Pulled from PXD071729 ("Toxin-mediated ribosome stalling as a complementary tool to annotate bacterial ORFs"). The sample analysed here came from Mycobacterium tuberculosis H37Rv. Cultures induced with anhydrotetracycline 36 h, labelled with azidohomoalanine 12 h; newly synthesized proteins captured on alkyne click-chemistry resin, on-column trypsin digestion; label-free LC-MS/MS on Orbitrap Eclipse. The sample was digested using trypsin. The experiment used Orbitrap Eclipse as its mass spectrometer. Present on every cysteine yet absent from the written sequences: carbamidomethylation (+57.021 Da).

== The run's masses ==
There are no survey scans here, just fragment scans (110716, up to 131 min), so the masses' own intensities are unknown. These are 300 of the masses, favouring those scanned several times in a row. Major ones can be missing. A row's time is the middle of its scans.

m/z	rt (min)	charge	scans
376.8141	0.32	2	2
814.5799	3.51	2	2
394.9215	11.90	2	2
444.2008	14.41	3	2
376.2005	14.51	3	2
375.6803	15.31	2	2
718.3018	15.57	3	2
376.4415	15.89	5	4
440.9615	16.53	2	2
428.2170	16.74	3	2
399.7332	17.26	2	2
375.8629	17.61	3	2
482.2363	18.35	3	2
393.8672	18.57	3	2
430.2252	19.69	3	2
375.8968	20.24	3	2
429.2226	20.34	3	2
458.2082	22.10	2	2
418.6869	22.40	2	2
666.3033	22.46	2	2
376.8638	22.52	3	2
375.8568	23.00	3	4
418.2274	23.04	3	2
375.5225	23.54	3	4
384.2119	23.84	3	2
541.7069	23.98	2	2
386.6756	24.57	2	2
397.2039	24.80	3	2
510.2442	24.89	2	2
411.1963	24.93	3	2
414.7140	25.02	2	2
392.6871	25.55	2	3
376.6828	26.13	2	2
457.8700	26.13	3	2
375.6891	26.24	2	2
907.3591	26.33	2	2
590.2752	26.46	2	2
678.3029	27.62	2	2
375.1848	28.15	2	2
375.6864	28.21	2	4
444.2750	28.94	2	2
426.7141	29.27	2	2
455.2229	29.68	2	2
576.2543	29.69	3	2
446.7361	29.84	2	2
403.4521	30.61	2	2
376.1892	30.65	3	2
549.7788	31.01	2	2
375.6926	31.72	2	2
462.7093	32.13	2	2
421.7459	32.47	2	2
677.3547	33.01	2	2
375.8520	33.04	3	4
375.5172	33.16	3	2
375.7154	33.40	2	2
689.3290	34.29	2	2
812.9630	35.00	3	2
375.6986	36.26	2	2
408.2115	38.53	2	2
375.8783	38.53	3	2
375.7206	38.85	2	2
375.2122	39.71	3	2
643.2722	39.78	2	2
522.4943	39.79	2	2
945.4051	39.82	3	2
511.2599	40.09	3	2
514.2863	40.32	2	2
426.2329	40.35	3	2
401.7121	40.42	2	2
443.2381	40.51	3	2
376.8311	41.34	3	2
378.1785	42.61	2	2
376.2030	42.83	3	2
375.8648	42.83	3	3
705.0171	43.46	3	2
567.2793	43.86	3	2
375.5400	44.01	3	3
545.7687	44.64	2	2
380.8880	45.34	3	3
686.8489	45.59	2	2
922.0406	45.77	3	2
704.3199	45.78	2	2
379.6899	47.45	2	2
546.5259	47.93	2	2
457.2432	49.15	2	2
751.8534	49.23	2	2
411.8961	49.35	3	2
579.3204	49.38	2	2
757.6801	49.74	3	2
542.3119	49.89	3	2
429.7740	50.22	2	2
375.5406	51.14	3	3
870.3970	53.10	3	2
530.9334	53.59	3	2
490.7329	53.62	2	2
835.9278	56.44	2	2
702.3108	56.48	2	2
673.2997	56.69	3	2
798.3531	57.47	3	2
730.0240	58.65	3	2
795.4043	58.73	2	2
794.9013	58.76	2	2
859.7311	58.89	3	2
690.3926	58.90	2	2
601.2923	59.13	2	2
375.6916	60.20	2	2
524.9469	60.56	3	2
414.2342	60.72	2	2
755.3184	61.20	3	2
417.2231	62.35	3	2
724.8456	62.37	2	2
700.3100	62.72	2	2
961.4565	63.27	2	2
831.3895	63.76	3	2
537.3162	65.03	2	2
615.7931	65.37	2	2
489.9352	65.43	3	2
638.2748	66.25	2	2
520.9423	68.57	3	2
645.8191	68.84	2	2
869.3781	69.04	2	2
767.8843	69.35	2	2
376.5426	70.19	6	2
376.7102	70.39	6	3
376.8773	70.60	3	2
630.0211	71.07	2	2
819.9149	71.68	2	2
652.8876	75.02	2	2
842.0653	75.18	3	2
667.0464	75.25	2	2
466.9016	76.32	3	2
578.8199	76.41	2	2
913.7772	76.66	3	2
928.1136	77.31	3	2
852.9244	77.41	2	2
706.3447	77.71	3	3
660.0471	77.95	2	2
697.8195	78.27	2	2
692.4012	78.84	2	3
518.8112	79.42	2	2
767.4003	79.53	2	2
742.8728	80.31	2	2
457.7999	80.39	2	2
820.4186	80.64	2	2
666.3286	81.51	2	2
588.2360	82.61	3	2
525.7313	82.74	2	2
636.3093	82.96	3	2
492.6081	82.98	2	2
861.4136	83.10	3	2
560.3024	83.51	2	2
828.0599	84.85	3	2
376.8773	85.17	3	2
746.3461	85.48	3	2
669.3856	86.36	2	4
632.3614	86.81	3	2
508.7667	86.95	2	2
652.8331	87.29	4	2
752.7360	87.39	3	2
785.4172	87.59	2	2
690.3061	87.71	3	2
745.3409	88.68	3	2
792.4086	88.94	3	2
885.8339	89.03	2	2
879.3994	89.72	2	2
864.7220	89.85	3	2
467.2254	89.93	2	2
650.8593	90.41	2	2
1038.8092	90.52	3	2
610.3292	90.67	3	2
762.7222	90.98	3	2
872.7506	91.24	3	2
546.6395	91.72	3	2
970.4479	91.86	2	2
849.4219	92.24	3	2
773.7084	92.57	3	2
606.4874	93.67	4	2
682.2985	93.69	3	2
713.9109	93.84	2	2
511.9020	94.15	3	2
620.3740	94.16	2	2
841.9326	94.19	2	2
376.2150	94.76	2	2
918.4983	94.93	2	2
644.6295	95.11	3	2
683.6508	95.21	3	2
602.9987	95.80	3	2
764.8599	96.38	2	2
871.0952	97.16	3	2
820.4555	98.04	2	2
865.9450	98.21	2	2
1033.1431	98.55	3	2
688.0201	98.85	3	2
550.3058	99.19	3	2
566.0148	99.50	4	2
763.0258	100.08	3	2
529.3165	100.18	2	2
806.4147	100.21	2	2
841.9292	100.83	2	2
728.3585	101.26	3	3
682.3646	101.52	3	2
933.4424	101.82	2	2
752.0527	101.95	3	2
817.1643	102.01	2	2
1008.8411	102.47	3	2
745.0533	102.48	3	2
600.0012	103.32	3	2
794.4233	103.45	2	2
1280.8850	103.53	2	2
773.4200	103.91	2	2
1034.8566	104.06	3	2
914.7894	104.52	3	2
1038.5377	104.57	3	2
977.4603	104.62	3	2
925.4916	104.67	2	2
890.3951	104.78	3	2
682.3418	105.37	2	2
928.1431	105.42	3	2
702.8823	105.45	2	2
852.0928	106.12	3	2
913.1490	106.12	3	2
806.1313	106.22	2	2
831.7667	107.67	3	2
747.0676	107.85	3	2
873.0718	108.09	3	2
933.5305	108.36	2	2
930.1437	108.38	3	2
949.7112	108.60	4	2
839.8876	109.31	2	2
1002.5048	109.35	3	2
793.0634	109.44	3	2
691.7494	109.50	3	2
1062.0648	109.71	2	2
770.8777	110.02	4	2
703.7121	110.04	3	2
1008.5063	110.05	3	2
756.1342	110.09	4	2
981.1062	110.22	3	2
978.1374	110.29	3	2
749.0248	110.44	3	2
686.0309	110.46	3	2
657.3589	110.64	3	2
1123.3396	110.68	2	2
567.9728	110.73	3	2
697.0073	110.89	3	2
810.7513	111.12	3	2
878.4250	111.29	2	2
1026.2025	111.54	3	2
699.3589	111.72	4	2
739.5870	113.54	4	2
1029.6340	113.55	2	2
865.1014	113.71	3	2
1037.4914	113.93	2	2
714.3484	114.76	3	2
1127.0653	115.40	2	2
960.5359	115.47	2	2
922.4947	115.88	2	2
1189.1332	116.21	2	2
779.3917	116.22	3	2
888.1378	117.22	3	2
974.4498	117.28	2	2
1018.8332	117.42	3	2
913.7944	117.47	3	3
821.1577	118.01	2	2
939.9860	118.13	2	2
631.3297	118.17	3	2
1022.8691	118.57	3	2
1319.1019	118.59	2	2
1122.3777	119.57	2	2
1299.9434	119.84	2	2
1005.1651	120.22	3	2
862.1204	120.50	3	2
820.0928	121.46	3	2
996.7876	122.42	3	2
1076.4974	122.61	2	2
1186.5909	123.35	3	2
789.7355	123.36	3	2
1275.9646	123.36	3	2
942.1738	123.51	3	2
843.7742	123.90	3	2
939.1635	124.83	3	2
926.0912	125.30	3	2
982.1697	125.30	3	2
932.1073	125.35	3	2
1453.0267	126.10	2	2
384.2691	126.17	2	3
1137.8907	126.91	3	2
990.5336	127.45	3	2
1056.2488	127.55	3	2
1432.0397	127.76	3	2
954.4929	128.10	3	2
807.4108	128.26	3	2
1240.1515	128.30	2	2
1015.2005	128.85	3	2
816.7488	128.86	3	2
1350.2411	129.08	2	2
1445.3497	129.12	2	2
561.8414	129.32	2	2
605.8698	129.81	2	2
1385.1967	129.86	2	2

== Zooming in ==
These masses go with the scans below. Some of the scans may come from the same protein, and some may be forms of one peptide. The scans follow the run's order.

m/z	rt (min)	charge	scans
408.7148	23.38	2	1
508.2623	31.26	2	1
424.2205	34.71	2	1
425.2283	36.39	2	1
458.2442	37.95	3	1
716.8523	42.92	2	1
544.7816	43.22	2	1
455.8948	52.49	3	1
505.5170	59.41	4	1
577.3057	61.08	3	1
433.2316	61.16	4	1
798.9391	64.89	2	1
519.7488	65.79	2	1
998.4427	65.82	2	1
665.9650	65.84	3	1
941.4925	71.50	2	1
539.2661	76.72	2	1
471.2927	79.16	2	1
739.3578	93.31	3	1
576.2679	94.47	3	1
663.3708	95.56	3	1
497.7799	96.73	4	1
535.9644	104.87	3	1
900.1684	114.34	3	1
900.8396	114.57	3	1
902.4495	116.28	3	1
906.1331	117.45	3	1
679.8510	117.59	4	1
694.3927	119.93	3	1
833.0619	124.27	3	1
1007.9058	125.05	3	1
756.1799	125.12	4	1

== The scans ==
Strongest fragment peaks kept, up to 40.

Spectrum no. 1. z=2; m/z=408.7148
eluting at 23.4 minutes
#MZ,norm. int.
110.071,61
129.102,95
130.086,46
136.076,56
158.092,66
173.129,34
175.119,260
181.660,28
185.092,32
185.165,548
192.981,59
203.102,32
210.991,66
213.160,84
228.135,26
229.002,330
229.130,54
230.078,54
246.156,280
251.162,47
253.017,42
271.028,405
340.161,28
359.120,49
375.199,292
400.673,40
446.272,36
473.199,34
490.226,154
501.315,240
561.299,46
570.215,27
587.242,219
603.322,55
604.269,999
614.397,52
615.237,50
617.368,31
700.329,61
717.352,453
Suggested sequence: VLNDEAR
Confidence: confident
Protein: Riboflavin biosynthesis protein RibD (ribD, P9WPH1)
Identified fragments: {"158.092": "y(1)-17", "175.119": "y(1)", "185.165": "a(2)", "213.160": "b(2)", "228.135": "LN internal", "229.130": "y(2)-17", "230.078": "ND internal", "246.156": "y(2)", "359.120": "NDE internal", "375.199": "y(3)", "473.199": "y(4)-17", "490.226": "y(4)", "587.242": "y(5)-17", "604.269": "y(5)", "700.329": "y(6)-17", "717.352": "y(6)"}

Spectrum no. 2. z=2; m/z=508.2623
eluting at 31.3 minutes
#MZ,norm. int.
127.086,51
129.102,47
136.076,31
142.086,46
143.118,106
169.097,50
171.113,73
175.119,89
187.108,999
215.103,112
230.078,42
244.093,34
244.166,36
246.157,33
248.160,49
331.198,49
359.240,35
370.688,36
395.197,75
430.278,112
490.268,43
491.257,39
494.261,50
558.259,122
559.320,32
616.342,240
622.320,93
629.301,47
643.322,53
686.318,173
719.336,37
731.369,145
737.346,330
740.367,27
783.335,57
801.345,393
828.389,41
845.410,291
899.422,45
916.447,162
Suggested sequence: VANDGEALAR
Confidence: confident
Protein: Probable cell division protein WhiA (whiA, P9WF45)
Identified fragments: {"143.118": "a(2)", "171.113": "b(2)", "175.119": "y(1)", "246.157": "y(2)", "359.240": "y(3)", "430.278": "y(4)", "559.320": "y(5)", "616.342": "y(6)", "731.369": "y(7)", "828.389": "y(8)-17", "845.410": "y(8)", "899.422": "y(9)-17", "916.447": "y(9)"}
Likely co-fragmented peptide: DVDGAYM(ox)TK, 2+, precursor 508.22. Ions: b(2) 215.103, y(2) 248.160, y(3) 395.197, y(4) 558.259, y(5) 629.301, y(6) 686.318, y(7) 801.345

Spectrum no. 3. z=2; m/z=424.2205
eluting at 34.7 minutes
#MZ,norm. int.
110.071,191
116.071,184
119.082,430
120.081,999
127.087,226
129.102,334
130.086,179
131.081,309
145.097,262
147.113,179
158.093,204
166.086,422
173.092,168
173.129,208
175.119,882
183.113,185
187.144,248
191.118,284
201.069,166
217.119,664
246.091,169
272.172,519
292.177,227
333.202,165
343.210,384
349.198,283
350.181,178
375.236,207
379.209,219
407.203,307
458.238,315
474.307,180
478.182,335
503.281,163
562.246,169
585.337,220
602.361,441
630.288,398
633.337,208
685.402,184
Suggested sequence: MNVEQVK
Confidence: probable
Protein: Riboflavin biosynthesis protein RibD (ribD, P9WPH1)
Identified fragments: {"129.102": "y(1)-18", "130.086": "y(1)-17", "147.113": "y(1)", "246.091": "b(2)", "350.181": "y(6)-17^2", "503.281": "y(4)", "602.361": "y(5)"}

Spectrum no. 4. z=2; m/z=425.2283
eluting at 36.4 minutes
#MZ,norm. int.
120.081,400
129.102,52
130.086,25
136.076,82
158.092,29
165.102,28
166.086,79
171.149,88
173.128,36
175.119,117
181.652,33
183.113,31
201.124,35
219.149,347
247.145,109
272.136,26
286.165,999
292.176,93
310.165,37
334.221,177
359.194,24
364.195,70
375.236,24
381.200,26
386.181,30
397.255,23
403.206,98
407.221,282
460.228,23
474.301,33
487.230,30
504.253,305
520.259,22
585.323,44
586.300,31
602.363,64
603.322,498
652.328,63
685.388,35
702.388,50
Suggested sequence: no confident match

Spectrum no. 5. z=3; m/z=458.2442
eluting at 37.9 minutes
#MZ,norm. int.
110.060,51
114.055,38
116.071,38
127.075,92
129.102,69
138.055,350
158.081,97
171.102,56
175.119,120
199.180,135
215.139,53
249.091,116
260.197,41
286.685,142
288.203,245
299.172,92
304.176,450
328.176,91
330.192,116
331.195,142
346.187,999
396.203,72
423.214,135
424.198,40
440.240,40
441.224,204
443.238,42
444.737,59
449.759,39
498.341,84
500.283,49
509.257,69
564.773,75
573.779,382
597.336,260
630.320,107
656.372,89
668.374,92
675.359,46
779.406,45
Suggested sequence: LIEENSDLRQR
Confidence: confident
Protein: Cell wall synthesis protein Wag31 (wag31, P9WMU1)
Identified fragments: {"175.119": "y(1)", "199.180": "a(2)", "286.685": "y(4)^2", "444.737": "y(7)^2", "509.257": "y(8)^2", "564.773": "y(9)-18^2", "573.779": "y(9)^2", "630.320": "y(10)^2"}

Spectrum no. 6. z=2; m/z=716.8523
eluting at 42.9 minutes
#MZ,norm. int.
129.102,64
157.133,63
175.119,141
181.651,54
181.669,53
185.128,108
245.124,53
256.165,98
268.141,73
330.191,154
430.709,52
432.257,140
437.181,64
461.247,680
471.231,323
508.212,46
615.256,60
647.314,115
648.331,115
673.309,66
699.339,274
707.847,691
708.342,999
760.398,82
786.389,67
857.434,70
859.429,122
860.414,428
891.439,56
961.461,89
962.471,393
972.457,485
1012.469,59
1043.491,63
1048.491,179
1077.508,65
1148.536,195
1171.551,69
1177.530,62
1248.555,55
Suggested sequence: QRADAMLADAQSR
Confidence: confident
Protein: Cell wall synthesis protein Wag31 (wag31, P9WMU1)
Identified fragments: {"157.133": "LA-28 internal", "175.119": "y(1)", "185.128": "LA internal", "245.124": "y(2)-17", "268.141": "b(2)-17", "461.247": "y(4)", "471.231": "b(4)", "647.314": "y(6)", "673.309": "b(6)", "707.847": "prec-18^2", "708.342": "prec-17^2", "760.398": "y(7)", "786.389": "b(7)", "857.434": "b(8)", "891.439": "y(8)", "962.471": "y(9)", "972.457": "b(9)", "1043.491": "b(10)", "1077.508": "y(10)", "1148.536": "y(11)", "1171.551": "b(11)"}

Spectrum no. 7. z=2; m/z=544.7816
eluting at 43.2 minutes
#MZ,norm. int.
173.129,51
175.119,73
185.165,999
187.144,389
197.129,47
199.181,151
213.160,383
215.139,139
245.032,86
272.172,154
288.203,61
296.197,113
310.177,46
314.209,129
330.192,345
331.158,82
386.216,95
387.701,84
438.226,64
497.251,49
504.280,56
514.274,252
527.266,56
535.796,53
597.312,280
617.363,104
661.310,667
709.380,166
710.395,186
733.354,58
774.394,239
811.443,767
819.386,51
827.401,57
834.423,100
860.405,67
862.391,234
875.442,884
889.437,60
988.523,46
Suggested sequence: LIEENSDLR
Confidence: probable
Protein: Cell wall synthesis protein Wag31 (wag31, P9WMU1)
Identified fragments: {"175.119": "y(1)", "199.181": "a(2)", "288.203": "y(2)", "733.354": "y(6)", "862.391": "y(7)"}

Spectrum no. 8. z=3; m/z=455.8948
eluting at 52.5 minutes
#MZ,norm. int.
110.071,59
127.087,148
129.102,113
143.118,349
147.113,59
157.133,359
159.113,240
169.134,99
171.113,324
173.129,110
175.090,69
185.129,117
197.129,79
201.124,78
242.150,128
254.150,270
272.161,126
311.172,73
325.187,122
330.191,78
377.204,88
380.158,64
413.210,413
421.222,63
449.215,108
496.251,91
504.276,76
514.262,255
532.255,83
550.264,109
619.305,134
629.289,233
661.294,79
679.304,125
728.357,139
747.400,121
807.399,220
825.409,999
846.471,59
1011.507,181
Suggested sequence: AMTTDVKDELSR
Confidence: probable
Protein: Probable cell division protein WhiA (whiA, P9WF45)
Identified fragments: {"175.090": "a(2)", "504.276": "y(4)", "619.305": "y(5)", "747.400": "y(6)", "846.471": "y(7)"}
Likely co-fragmented peptide: VAAISVPVDHTEK, 3+, precursor 455.92. Ions: y(1) 147.113, b(2) 171.113, b(3) 242.150, y(3) 377.204, y(4) 514.262, y(5) 629.289, y(6) 728.357, y(7) 825.409, y(9) 1011.507

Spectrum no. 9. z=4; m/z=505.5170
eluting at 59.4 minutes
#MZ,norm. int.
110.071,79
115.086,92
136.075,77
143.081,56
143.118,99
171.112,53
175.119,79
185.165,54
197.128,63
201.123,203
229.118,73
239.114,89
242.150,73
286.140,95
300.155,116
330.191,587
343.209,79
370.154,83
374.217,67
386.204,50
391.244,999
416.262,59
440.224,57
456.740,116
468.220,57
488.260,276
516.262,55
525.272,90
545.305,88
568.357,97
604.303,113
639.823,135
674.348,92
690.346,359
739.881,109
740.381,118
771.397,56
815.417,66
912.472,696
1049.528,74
Suggested sequence: AAVADLVTAGTHPSCPKPAR
Confidence: confident
Protein: Indole-3-glycerol phosphate synthase (trpC, P9WFX7)
Identified fragments: {"110.071": "imm. H", "115.086": "a(2)", "143.081": "b(2)", "143.118": "AV-28 internal", "171.112": "AV internal", "175.119": "y(1)", "201.123": "VT internal", "229.118": "DL internal", "242.150": "b(3)", "286.140": "VAD internal", "300.155": "ADL internal", "343.209": "y(3)", "456.740": "y(8)^2", "516.262": "y(9)-18^2", "525.272": "y(9)^2", "568.357": "y(5)", "604.303": "y(11)^2", "639.823": "y(12)^2", "690.346": "y(13)^2", "739.881": "y(14)^2", "740.381": "y(14)^2+i", "815.417": "y(7)", "912.472": "y(8)", "1049.528": "y(9)"}
Likely co-fragmented peptide: THMPDYPEEGALR, 3+, precursor 505.90. Ions: b(2) 239.114, b(3) 370.154, y(4) 416.262, y(5) 545.305, y(6) 674.348, y(7) 771.397

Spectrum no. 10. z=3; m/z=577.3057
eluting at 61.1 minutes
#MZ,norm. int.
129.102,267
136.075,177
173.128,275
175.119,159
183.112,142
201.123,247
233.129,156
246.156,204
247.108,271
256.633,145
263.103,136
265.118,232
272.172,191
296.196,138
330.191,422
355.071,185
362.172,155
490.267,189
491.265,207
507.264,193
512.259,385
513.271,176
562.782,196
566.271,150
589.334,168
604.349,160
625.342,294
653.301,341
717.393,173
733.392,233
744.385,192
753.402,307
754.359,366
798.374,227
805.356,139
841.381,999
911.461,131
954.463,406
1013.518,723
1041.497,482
Suggested sequence: KDFVVQPYQIHEAR
Confidence: confident
Protein: Indole-3-glycerol phosphate synthase (trpC, P9WFX7)
Identified fragments: {"136.075": "imm. Y", "175.119": "y(1)", "246.156": "y(2)", "256.633": "y(4)^2", "362.172": "DFV internal", "490.267": "b(4)", "507.264": "y(8)^2", "512.259": "y(4)", "562.782": "y(9)-17^2", "589.334": "b(5)", "625.342": "y(5)", "717.393": "b(6)", "753.402": "y(6)", "1013.518": "y(8)"}

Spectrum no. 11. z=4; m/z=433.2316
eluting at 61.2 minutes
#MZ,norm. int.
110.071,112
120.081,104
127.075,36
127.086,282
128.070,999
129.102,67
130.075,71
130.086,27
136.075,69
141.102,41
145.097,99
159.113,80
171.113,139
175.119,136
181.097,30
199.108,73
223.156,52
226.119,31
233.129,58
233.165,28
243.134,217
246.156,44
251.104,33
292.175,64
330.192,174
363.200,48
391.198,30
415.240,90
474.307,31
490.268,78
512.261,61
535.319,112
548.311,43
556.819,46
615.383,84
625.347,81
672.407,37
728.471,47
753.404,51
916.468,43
Same neutral mass as scan 10, in a different charge state and at about the same time. Shared peaks include that scan's b(4), y(1), y(2), y(4), y(5) and y(6).
Suggested sequence: KDFVVQPYQIHEAR
Confidence: confident
Protein: Indole-3-glycerol phosphate synthase (trpC, P9WFX7)
Identified fragments: {"110.071": "imm. H", "120.081": "imm. F", "136.075": "imm. Y", "175.119": "y(1)", "226.119": "b(2)-18", "246.156": "y(2)", "363.200": "a(3)", "391.198": "b(3)", "490.268": "b(4)", "512.261": "y(4)", "625.347": "y(5)", "753.404": "y(6)", "916.468": "y(7)"}

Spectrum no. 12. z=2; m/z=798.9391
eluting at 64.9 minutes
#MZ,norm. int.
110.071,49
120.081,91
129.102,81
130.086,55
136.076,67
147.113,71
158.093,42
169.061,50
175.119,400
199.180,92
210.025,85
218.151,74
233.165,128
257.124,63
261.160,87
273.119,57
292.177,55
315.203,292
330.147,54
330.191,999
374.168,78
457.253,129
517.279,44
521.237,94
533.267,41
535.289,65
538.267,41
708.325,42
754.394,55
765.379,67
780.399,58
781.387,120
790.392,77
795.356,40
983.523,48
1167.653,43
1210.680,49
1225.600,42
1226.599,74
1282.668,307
Suggested sequence: RASPSAGALATIADPAK
Confidence: probable
Protein: Indole-3-glycerol phosphate synthase (trpC, P9WFX7)
Identified fragments: {"129.102": "y(1)-18", "130.086": "y(1)-17", "147.113": "y(1)", "218.151": "y(2)", "315.203": "y(3)", "983.523": "b(11)", "1167.653": "b(13)", "1282.668": "b(14)"}

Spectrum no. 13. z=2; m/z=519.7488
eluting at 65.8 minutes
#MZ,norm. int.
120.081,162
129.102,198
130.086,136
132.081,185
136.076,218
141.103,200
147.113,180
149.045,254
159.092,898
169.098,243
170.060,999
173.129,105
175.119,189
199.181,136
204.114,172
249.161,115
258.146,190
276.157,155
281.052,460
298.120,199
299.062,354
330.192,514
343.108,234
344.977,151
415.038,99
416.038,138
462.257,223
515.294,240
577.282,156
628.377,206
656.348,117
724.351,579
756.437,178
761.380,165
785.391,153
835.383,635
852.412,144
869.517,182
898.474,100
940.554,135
Suggested sequence: WQFDSVEK
Confidence: confident
Protein: Riboflavin biosynthesis protein RibD (ribD, P9WPH1)
Identified fragments: {"120.081": "imm. F", "129.102": "y(1)-18", "130.086": "y(1)-17", "147.113": "y(1)", "159.092": "imm. W", "258.146": "y(2)-18", "276.157": "y(2)", "298.120": "b(2)-17", "462.257": "y(4)", "577.282": "y(5)", "724.351": "y(6)", "835.383": "y(7)-17", "852.412": "y(7)"}

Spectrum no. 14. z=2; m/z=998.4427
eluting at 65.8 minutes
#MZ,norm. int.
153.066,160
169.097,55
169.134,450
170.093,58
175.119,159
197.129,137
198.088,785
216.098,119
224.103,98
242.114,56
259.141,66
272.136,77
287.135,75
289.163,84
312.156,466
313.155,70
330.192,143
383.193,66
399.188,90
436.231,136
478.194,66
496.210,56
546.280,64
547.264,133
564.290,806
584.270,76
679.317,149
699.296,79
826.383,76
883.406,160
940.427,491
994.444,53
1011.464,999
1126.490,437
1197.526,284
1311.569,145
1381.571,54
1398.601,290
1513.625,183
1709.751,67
Suggested sequence: GSAAPVDSNADAGGFDQFNR
Confidence: confident
Protein: Cell wall synthesis protein Wag31 (wag31, P9WMU1)
Identified fragments: {"169.097": "AP internal", "169.134": "PV-28 internal", "175.119": "y(1)", "197.129": "PV internal", "198.088": "b(3)-18", "216.098": "b(3)", "259.141": "a(4)", "272.136": "y(2)-17", "287.135": "b(4)", "289.163": "y(2)", "312.156": "PVD internal", "383.193": "APVD internal", "399.188": "PVDS internal", "436.231": "y(3)", "546.280": "y(4)-18", "547.264": "y(4)-17", "564.290": "y(4)", "584.270": "PVDSNA internal", "679.317": "y(5)", "826.383": "y(6)", "883.406": "y(7)", "940.427": "y(8)", "994.444": "y(9)-17", "1011.464": "y(9)", "1126.490": "y(10)", "1197.526": "y(11)", "1311.569": "y(12)", "1381.571": "y(13)-17", "1398.601": "y(13)", "1513.625": "y(14)", "1709.751": "y(16)"}

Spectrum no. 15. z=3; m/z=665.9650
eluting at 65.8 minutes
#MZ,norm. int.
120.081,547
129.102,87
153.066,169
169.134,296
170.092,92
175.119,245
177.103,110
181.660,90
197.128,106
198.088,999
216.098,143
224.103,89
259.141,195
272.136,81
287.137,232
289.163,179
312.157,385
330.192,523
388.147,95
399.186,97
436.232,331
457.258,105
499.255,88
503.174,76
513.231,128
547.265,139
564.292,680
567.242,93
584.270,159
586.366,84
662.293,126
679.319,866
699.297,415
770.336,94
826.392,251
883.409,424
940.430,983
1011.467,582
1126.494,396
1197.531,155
The same neutral mass as scan 14, at another charge and at about the same time. The peaks in common include that scan's y(4), y(5), y(6), y(7), y(8), y(9), y(10) and y(11).
Suggested sequence: GSAAPVDSNADAGGFDQFNR
Confidence: confident
Protein: Cell wall synthesis protein Wag31 (wag31, P9WMU1)
Identified fragments: {"120.081": "imm. F", "169.134": "PV-28 internal", "175.119": "y(1)", "197.128": "PV internal", "198.088": "b(3)-18", "216.098": "b(3)", "259.141": "a(4)", "272.136": "y(2)-17", "287.137": "b(4)", "289.163": "y(2)", "312.157": "PVD internal", "388.147": "DSNA internal", "399.186": "PVDS internal", "436.232": "y(3)", "513.231": "PVDSN internal", "547.265": "y(4)-17", "564.292": "y(4)", "584.270": "PVDSNA internal", "662.293": "y(5)-17", "679.319": "y(5)", "826.392": "y(6)", "883.409": "y(7)", "940.430": "y(8)", "1011.467": "y(9)", "1126.494": "y(10)", "1197.531": "y(11)"}

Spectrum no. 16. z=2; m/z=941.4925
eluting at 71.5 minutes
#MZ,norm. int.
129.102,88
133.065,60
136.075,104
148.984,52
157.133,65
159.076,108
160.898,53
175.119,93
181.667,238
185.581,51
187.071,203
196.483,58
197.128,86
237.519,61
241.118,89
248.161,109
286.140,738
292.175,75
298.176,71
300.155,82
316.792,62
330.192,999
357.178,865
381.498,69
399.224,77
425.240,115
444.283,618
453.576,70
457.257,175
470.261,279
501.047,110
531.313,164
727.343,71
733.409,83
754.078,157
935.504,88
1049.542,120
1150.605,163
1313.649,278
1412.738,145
Suggested sequence: DAVAIVYTNTTTTSPVTK
Confidence: confident
Protein: Probable conserved Mce associated membrane protein (Rv0178, O07422)
Identified fragments: {"129.102": "y(1)-18", "136.075": "imm. Y", "159.076": "a(2)", "187.071": "b(2)", "197.128": "PV internal", "248.161": "y(2)", "286.140": "b(3)", "298.176": "PVT internal", "357.178": "b(4)", "444.283": "y(4)", "470.261": "b(5)", "531.313": "y(5)", "733.409": "y(7)", "935.504": "y(9)", "1049.542": "y(10)", "1150.605": "y(11)", "1313.649": "y(12)", "1412.738": "y(13)"}

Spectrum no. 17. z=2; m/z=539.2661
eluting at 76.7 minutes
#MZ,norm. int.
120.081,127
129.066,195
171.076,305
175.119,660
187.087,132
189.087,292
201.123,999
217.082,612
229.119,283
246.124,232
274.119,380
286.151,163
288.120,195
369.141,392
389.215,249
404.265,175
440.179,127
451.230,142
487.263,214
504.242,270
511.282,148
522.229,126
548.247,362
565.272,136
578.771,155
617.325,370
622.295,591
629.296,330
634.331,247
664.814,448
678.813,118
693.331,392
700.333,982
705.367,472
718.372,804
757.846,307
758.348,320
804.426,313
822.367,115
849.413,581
Suggested sequence: DLMTLDVDR
Confidence: confident
Protein: Indole-3-glycerol phosphate synthase (trpC, P9WFX7)
Identified fragments: {"175.119": "y(1)", "201.123": "a(2)", "229.119": "b(2)", "389.215": "y(3)", "504.242": "y(4)", "617.325": "y(5)", "718.372": "y(6)", "849.413": "y(7)"}

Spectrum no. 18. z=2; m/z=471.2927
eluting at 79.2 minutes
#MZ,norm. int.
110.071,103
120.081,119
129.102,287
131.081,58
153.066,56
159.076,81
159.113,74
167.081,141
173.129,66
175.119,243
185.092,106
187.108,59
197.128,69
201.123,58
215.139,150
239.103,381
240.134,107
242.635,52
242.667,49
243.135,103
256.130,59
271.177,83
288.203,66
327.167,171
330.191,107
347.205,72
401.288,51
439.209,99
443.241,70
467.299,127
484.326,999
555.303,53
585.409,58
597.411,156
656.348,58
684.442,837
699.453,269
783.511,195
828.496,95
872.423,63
Suggested sequence: ASVSIPVLR
Confidence: confident
Protein: Indole-3-glycerol phosphate synthase (trpC, P9WFX7)
Identified fragments: {"131.081": "a(2)", "159.076": "b(2)", "159.113": "SV-28 internal", "173.129": "SI-28 internal", "175.119": "y(1)", "187.108": "SV internal", "197.128": "PV internal", "201.123": "SI internal", "240.134": "b(3)-18", "242.667": "y(4)^2", "271.177": "y(2)-17", "288.203": "y(2)", "327.167": "b(4)-18", "467.299": "y(4)-17", "484.326": "y(4)", "597.411": "y(5)", "684.442": "y(6)", "783.511": "y(7)"}

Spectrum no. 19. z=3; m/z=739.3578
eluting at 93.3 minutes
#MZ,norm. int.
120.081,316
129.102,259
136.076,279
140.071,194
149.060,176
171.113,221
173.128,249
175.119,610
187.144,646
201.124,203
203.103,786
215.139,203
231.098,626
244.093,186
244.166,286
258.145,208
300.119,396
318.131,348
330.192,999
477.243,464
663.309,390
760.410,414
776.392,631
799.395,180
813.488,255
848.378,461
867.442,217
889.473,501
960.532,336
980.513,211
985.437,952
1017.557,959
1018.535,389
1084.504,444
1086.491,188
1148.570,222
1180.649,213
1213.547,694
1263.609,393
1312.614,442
Suggested sequence: TESLGMTALVEVHTEQEADR
Confidence: probable
Protein: Indole-3-glycerol phosphate synthase (trpC, P9WFX7)
Identified fragments: {"175.119": "y(1)", "203.103": "a(2)", "231.098": "b(2)", "258.145": "SLG internal", "300.119": "b(3)-18", "318.131": "b(3)", "799.395": "y(14)^2", "848.378": "y(7)", "985.437": "y(8)", "1084.504": "y(9)", "1213.547": "y(10)", "1312.614": "y(11)"}
Likely co-fragmented peptide: TLDMGAILADTSNR, 2+, precursor 739.37. Ions: b(2) 215.139, y(4) 477.243, y(6) 663.309, y(7) 776.392, y(8) 889.473, y(11) 1148.570, y(12) 1263.609

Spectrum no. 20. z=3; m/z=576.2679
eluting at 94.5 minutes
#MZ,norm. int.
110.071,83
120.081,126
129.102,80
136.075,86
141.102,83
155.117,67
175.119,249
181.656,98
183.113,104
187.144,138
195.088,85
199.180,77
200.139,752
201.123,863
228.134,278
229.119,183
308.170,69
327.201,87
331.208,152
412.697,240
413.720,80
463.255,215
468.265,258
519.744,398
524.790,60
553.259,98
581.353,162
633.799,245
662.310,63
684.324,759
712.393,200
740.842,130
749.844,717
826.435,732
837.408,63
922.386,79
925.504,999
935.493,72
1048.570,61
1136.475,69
Suggested sequence: DLMTLDVDRDCFAR
Confidence: confident
Protein: Indole-3-glycerol phosphate synthase (trpC, P9WFX7)
Identified fragments: {"120.081": "imm. F", "175.119": "y(1)", "201.123": "a(2)", "229.119": "b(2)", "412.697": "y(6)^2", "519.744": "y(8)^2", "553.259": "y(4)", "633.799": "y(10)^2", "684.324": "y(11)^2", "740.842": "y(12)-18^2", "749.844": "y(12)^2", "922.386": "y(7)-17", "1136.475": "y(9)-17"}
Likely co-fragmented peptide: NIVNMLHGVR, 2+, precursor 576.82. Ions: b(2) 228.134, b(3) 327.201, y(3) 331.208, y(5) 581.353, y(6) 712.393, y(7) 826.435, y(8) 925.504

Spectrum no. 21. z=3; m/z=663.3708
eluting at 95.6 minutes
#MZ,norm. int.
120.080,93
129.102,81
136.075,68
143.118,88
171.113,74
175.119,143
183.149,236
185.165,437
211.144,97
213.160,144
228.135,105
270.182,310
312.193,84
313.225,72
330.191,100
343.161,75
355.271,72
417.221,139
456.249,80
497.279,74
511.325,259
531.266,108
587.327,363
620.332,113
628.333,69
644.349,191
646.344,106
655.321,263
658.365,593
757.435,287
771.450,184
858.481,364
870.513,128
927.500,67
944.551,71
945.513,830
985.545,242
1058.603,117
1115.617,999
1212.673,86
Suggested sequence: PLTPADVHNVAFSKPPIGK
Confidence: possible
Protein: Cell wall synthesis protein Wag31 (wag31, P9WMU1), if the peptide is right
Identified fragments: {"120.080": "imm. F", "129.102": "y(1)-18", "183.149": "a(2)", "211.144": "b(2)", "312.193": "b(3)", "511.325": "y(5)", "944.551": "y(9)"}

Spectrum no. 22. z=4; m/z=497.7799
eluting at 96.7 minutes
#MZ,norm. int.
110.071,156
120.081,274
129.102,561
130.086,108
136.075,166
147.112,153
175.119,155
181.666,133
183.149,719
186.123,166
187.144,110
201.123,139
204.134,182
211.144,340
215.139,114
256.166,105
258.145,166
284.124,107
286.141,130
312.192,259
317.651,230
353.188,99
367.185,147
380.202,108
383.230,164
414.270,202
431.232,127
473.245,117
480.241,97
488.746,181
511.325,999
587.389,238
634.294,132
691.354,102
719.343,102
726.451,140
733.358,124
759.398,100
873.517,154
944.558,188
Suggested sequence: PLTPADVHNVAFSKPPIGK
Confidence: confident
Protein: Cell wall synthesis protein Wag31 (wag31, P9WMU1)
Identified fragments: {"110.071": "imm. H", "120.081": "imm. F", "129.102": "y(1)-18", "130.086": "y(1)-17", "147.112": "y(1)", "183.149": "a(2)", "186.123": "y(2)-18", "187.144": "LT-28 internal", "204.134": "y(2)", "211.144": "b(2)", "215.139": "LT internal", "256.166": "y(5)^2", "284.124": "PAD internal", "286.141": "ADV internal", "312.192": "b(3)", "383.230": "LTPA internal", "414.270": "y(4)", "473.245": "b(9)^2", "511.325": "y(5)", "634.294": "PADVHN internal", "726.451": "y(7)", "873.517": "y(8)", "944.558": "y(9)"}

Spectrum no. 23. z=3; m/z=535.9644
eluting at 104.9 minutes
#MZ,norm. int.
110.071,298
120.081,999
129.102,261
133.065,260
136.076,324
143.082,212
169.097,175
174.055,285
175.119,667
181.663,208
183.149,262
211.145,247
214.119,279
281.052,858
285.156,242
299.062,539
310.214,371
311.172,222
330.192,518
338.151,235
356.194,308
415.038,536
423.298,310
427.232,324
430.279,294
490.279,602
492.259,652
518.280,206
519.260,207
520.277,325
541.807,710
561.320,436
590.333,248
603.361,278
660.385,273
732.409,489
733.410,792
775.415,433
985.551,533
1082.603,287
Suggested sequence: AAAAAAPPPLDVMAALR
Confidence: confident
Protein: Indole-3-glycerol phosphate synthase (trpC, P9WFX7)
Identified fragments: {"143.082": "b(2)", "175.119": "y(1)", "214.119": "b(3)", "285.156": "b(4)", "311.172": "AAAP internal", "356.194": "b(5)", "427.232": "b(6)", "430.279": "y(4)", "520.277": "PPPLD internal", "541.807": "y(10)^2", "561.320": "y(5)", "590.333": "y(11)^2", "660.385": "y(6)", "732.409": "y(15)^2", "775.415": "y(7)", "985.551": "y(9)", "1082.603": "y(10)"}

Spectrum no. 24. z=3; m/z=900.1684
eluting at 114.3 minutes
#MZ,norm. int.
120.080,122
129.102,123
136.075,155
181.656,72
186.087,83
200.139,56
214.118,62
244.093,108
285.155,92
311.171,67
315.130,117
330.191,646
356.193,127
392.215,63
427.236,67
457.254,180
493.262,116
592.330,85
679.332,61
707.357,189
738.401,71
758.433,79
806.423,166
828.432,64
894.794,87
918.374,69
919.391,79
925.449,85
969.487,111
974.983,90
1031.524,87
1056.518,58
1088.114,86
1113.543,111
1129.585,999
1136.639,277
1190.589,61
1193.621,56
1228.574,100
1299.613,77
Relative to scan 23, the neutral mass is about 1092.61 Da heavier. Recurring here: that scan's b(3), b(4) and b(5). Moved by the same mass, divided by the ion's charge: scan 23's y(10)^2 to 1088.114 (y(21)^2 here), y(11)^2 to 1136.639 (y(22)^2 here).
Suggested sequence: AAAAAAPPPLDVMAALREPGIGVIAEVK
Confidence: possible
Protein: Indole-3-glycerol phosphate synthase (trpC, P9WFX7), if the peptide is right
Identified fragments: {"129.102": "y(1)-18", "214.118": "b(3)", "285.155": "b(4)", "356.193": "b(5)", "1088.114": "y(21)^2", "1136.639": "y(22)^2"}
Likely co-fragmented peptide: LDDSDAATEYQVGQELTAEIFADGSYVDVTGTSK, 4+, precursor 899.67. Ions: y(4) 392.215, y(5) 493.262, y(6) 592.330, y(7) 707.357, y(8) 806.423, b(9) 918.374, y(9) 969.487, y(10) 1056.518, y(11) 1113.543, y(12) 1228.574, y(13) 1299.613

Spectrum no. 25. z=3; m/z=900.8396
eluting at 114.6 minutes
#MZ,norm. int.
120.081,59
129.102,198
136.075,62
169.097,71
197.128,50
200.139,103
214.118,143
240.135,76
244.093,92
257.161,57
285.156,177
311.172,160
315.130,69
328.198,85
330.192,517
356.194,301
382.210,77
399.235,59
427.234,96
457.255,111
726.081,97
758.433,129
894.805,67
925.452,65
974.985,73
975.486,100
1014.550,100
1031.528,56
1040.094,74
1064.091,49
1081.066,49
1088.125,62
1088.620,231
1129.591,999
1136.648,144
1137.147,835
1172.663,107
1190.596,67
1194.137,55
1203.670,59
Suggested sequence: AAAAAAPPPLDVMAALREPGIGVIAEVK with an M+2 precursor
Confidence: possible
Protein: Indole-3-glycerol phosphate synthase (trpC, P9WFX7), if the peptide is right
Identified fragments: {"129.102": "y(1)-18", "214.118": "b(3)", "257.161": "a(4)", "285.156": "b(4)", "328.198": "a(5)", "356.194": "b(5)", "399.235": "a(6)", "427.234": "b(6)", "1088.125": "y(21)^2", "1088.620": "y(21)^2+i", "1136.648": "y(22)^2", "1137.147": "y(22)^2+i"}

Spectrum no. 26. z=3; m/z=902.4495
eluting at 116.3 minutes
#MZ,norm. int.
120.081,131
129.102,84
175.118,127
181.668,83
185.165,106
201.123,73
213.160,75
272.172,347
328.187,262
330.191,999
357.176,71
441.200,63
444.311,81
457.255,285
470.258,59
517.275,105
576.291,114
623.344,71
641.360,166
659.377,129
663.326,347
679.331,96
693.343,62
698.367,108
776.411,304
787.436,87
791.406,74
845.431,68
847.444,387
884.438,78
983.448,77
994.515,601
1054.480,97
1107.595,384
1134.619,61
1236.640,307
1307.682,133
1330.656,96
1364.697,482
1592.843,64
Suggested sequence: ISNFTDVDALGLEPDLDVVFASDPR
Confidence: possible
Protein: Cobyric acid synthase (cobQ, P9WP95), if the peptide is right
Identified fragments: {"120.081": "imm. F", "175.118": "y(1)", "201.123": "b(2)", "272.172": "y(2)", "791.406": "y(7)", "1330.656": "y(12)"}
Likely co-fragmented peptide: IVDIGAELFAISAACVR, 2+, precursor 902.99. Ions: b(2) 213.160, b(3) 328.187, y(5) 576.291, y(6) 663.326, b(7) 698.367, y(7) 776.411, y(8) 847.444, y(9) 994.515, y(10) 1107.595, y(11) 1236.640, y(12) 1307.682, y(13) 1364.697

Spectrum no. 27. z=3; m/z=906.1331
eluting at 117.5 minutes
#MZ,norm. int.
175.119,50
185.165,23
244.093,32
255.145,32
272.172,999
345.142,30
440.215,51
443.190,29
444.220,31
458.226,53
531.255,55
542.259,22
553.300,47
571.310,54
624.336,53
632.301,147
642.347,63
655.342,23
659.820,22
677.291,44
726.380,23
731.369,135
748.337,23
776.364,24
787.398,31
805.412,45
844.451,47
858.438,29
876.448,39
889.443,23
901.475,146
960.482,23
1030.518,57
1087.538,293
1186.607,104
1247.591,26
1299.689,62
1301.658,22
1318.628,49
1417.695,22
Suggested sequence: GTADLLAYAGAGADAVLVGEGLVTSGDPR
Confidence: confident
Protein: Indole-3-glycerol phosphate synthase (trpC, P9WFX7)
Identified fragments: {"175.119": "y(1)", "244.093": "GAD internal", "255.145": "y(2)-17", "272.172": "y(2)", "345.142": "b(4)", "440.215": "b(5)-18", "444.220": "y(4)", "458.226": "b(5)", "531.255": "y(5)", "553.300": "b(6)-18", "571.310": "b(6)", "624.336": "b(7)-18", "632.301": "y(6)", "642.347": "b(7)", "731.369": "y(7)", "787.398": "b(8)-18", "805.412": "b(8)", "844.451": "y(8)", "858.438": "b(9)-18", "876.448": "b(9)", "901.475": "y(9)", "1030.518": "y(10)", "1087.538": "y(11)", "1186.607": "y(12)", "1247.591": "b(14)", "1299.689": "y(13)", "1318.628": "b(15)", "1417.695": "b(16)"}

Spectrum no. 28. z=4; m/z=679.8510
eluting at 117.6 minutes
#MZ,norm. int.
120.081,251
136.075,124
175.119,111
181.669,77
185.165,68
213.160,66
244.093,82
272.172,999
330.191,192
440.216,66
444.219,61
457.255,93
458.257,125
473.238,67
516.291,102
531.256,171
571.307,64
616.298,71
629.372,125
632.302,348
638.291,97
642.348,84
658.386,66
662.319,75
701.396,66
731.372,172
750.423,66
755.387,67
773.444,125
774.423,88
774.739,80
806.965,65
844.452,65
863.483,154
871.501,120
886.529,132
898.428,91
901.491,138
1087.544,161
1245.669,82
The same neutral mass as scan 27, at another charge and at about the same time. Shared peaks include scan 27's y(2), y(4), y(5), y(6), y(7), y(8), y(9) and y(11).
Suggested sequence: GTADLLAYAGAGADAVLVGEGLVTSGDPR
Confidence: probable
Protein: Indole-3-glycerol phosphate synthase (trpC, P9WFX7)
Identified fragments: {"136.075": "imm. Y", "175.119": "y(1)", "185.165": "VL-28 internal", "213.160": "VL internal", "244.093": "GAD internal", "272.172": "y(2)", "440.216": "b(5)-18", "444.219": "y(4)", "531.256": "y(5)", "571.307": "b(6)", "632.302": "y(6)", "642.348": "b(7)", "731.372": "y(7)", "844.452": "y(8)", "901.491": "y(9)", "1087.544": "y(11)"}

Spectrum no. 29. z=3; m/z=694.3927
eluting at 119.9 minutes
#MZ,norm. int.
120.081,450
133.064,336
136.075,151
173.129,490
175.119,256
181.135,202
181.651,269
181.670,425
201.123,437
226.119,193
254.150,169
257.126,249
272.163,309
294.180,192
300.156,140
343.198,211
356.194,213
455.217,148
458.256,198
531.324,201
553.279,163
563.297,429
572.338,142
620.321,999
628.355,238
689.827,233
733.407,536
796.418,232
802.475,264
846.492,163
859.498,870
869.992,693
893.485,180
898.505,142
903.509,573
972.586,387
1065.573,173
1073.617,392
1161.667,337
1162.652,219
Suggested sequence: TVAAPPVCVLGLGLIGGSIMR
Confidence: confident
Protein: Prephenate dehydrogenase (tyrA, O69721)
Identified fragments: {"173.129": "a(2)", "175.119": "y(1)", "201.123": "b(2)", "254.150": "b(3)-18", "272.163": "b(3)", "294.180": "PPV internal", "343.198": "b(4)", "553.279": "PPVCV internal", "563.297": "y(5)", "620.321": "y(6)", "733.407": "y(7)", "796.418": "b(8)", "846.492": "y(8)", "869.992": "y(17)^2", "903.509": "y(9)", "1065.573": "b(11)", "1073.617": "y(11)"}

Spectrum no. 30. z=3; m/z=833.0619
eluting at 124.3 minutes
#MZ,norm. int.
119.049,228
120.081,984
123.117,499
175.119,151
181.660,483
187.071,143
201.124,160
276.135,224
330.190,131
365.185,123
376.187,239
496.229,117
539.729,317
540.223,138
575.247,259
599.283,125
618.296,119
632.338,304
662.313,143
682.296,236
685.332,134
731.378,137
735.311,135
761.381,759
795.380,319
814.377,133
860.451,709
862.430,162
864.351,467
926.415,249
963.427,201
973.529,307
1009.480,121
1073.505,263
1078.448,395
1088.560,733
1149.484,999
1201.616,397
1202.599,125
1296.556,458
Suggested sequence: RGYNEDEVDAFLDLVENELTR
Confidence: probable
Protein: Cell wall synthesis protein Wag31 (wag31, P9WMU1)
Identified fragments: {"120.081": "imm. F", "175.119": "y(1)", "187.071": "DA internal", "376.187": "FLD internal", "539.729": "b(9)^2", "575.247": "b(10)^2", "632.338": "y(5)", "735.311": "b(6)", "761.381": "y(6)", "860.451": "y(7)", "864.351": "b(7)", "963.427": "b(8)", "973.529": "y(8)", "1078.448": "b(9)", "1088.560": "y(9)", "1149.484": "b(10)", "1296.556": "b(11)"}
Likely co-fragmented peptide: QFGESISTFQAVQFMLADMAM(ox)K, 3+, precursor 832.73. Ions: b(2) 276.135, y(3) 365.185, y(4) 496.229, b(6) 662.313, y(6) 682.296, y(7) 795.380, y(8) 926.415

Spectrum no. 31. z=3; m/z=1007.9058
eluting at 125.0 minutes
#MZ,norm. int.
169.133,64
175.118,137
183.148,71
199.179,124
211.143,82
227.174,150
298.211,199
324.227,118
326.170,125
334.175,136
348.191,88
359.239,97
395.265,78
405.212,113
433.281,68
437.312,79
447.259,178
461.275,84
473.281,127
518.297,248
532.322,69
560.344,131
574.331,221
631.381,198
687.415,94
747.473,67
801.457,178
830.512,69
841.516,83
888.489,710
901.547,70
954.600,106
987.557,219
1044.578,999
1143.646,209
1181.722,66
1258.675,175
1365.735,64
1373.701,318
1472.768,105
Suggested sequence: ILAYVAPILLGGPVTAVDDVGVSNITNALR
Confidence: confident
Protein: Riboflavin biosynthesis protein RibD (ribD, P9WPH1)
Identified fragments: {"175.118": "y(1)", "183.148": "PI-28 internal", "199.179": "a(2)", "211.143": "PI internal", "227.174": "b(2)", "298.211": "b(3)", "324.227": "PIL internal", "334.175": "AYV internal", "348.191": "LAY internal", "359.239": "y(3)", "395.265": "APIL internal", "405.212": "AYVA internal", "433.281": "a(4)", "437.312": "PILL internal", "447.259": "LAYV internal", "461.275": "b(4)", "473.281": "y(4)", "560.344": "b(5)", "574.331": "y(5)", "631.381": "b(6)", "687.415": "y(6)", "801.457": "y(7)", "841.516": "b(8)", "888.489": "y(8)", "954.600": "b(9)", "987.557": "y(9)", "1044.578": "y(10)", "1143.646": "y(11)", "1181.722": "b(12)", "1258.675": "y(12)", "1373.701": "y(13)", "1472.768": "y(14)"}

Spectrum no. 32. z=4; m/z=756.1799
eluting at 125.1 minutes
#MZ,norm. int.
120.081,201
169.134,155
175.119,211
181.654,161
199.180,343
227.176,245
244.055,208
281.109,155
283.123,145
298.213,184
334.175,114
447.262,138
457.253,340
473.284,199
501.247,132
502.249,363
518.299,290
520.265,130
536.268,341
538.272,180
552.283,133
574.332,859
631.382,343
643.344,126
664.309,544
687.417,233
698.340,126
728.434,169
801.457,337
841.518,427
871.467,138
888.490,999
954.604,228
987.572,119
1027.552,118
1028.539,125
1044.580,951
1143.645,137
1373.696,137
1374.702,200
The same neutral mass as scan 31, at another charge and at about the same time. Recurring here: that scan's y(4), y(5), y(6), y(7), y(8), y(10), y(11) and y(13).
Suggested sequence: ILAYVAPILLGGPVTAVDDVGVSNITNALR
Confidence: confident
Protein: Riboflavin biosynthesis protein RibD (ribD, P9WPH1)
Identified fragments: {"175.119": "y(1)", "199.180": "a(2)", "227.176": "b(2)", "298.213": "b(3)", "334.175": "AYV internal", "447.262": "LAYV internal", "473.284": "y(4)", "574.332": "y(5)", "631.382": "b(6)", "687.417": "y(6)", "728.434": "b(7)", "801.457": "y(7)", "841.518": "b(8)", "871.467": "y(8)-17", "888.490": "y(8)", "954.604": "b(9)", "1027.552": "y(10)-17", "1044.580": "y(10)", "1143.645": "y(11)", "1373.696": "y(13)", "1374.702": "y(13)+i"}

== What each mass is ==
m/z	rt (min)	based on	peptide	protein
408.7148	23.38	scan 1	VLNDEAR	ribD
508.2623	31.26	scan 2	VANDGEALAR	whiA
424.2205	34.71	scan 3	MNVEQVK	ribD
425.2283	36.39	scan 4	unassigned	-
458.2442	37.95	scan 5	LIEENSDLRQR	wag31
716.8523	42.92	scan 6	QRADAMLADAQSR	wag31
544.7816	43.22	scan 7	LIEENSDLR	wag31
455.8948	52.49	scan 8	AMTTDVKDELSR	whiA
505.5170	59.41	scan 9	AAVADLVTAGTHPSCPKPAR	trpC
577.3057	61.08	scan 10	KDFVVQPYQIHEAR	trpC
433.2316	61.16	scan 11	KDFVVQPYQIHEAR	trpC
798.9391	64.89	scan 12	RASPSAGALATIADPAK	trpC
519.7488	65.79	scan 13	WQFDSVEK	ribD
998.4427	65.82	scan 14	GSAAPVDSNADAGGFDQFNR	wag31
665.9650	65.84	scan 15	GSAAPVDSNADAGGFDQFNR	wag31
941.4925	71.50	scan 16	DAVAIVYTNTTTTSPVTK	Probable conserved Mce associated membrane protein (O07422)
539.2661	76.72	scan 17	DLMTLDVDR	trpC
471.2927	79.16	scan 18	ASVSIPVLR	trpC
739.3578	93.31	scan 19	TESLGMTALVEVHTEQEADR	trpC
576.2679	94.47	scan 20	DLMTLDVDRDCFAR	trpC
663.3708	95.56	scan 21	PLTPADVHNVAFSKPPIGK (uncertain)	wag31, if the peptide is right
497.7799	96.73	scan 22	PLTPADVHNVAFSKPPIGK	wag31
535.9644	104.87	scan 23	AAAAAAPPPLDVMAALR	trpC
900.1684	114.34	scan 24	AAAAAAPPPLDVMAALREPGIGVIAEVK (uncertain)	trpC, if the peptide is right
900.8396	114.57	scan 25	AAAAAAPPPLDVMAALREPGIGVIAEVK with an M+2 precursor (uncertain)	trpC, if the peptide is right
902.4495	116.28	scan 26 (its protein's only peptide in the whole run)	ISNFTDVDALGLEPDLDVVFASDPR (uncertain)	cobQ, if the peptide is right (rests on one peptide)
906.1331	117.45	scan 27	GTADLLAYAGAGADAVLVGEGLVTSGDPR	trpC
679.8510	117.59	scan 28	GTADLLAYAGAGADAVLVGEGLVTSGDPR	trpC
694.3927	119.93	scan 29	TVAAPPVCVLGLGLIGGSIMR	tyrA
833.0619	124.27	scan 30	RGYNEDEVDAFLDLVENELTR	wag31
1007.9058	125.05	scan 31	ILAYVAPILLGGPVTAVDDVGVSNITNALR	ribD
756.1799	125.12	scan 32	ILAYVAPILLGGPVTAVDDVGVSNITNALR	ribD

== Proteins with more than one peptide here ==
- Scans 1, 3, 13, 31 and 32: 4 peptides of Riboflavin biosynthesis protein RibD (ribD, P9WPH1). These scans cover residues 1-7, 241-247 and 290-327 of its 339 residues.
- Scans 2 and 8: 2 peptides of Probable cell division protein WhiA (whiA, P9WF45). These scans cover residues 2-13 and 90-99 of its 327 residues.
- Scans 5, 6, 7, 14, 15, 22 and 30: 6 peptides of Cell wall synthesis protein Wag31 (wag31, P9WMU1). These scans cover residues 2-52, 156-168 and 238-257 of its 260 residues. Scan 21 may belong here too.
- Scans 9, 10, 11, 12, 17, 18, 19, 20, 23, 27 and 28: 9 peptides of Indole-3-glycerol phosphate synthase (trpC, P9WFX7). These scans cover residues 32-48, 60-76, 110-132, 158-177, 192-205 and 224-272 of its 272 residues. Scans 24 and 25 may belong here too.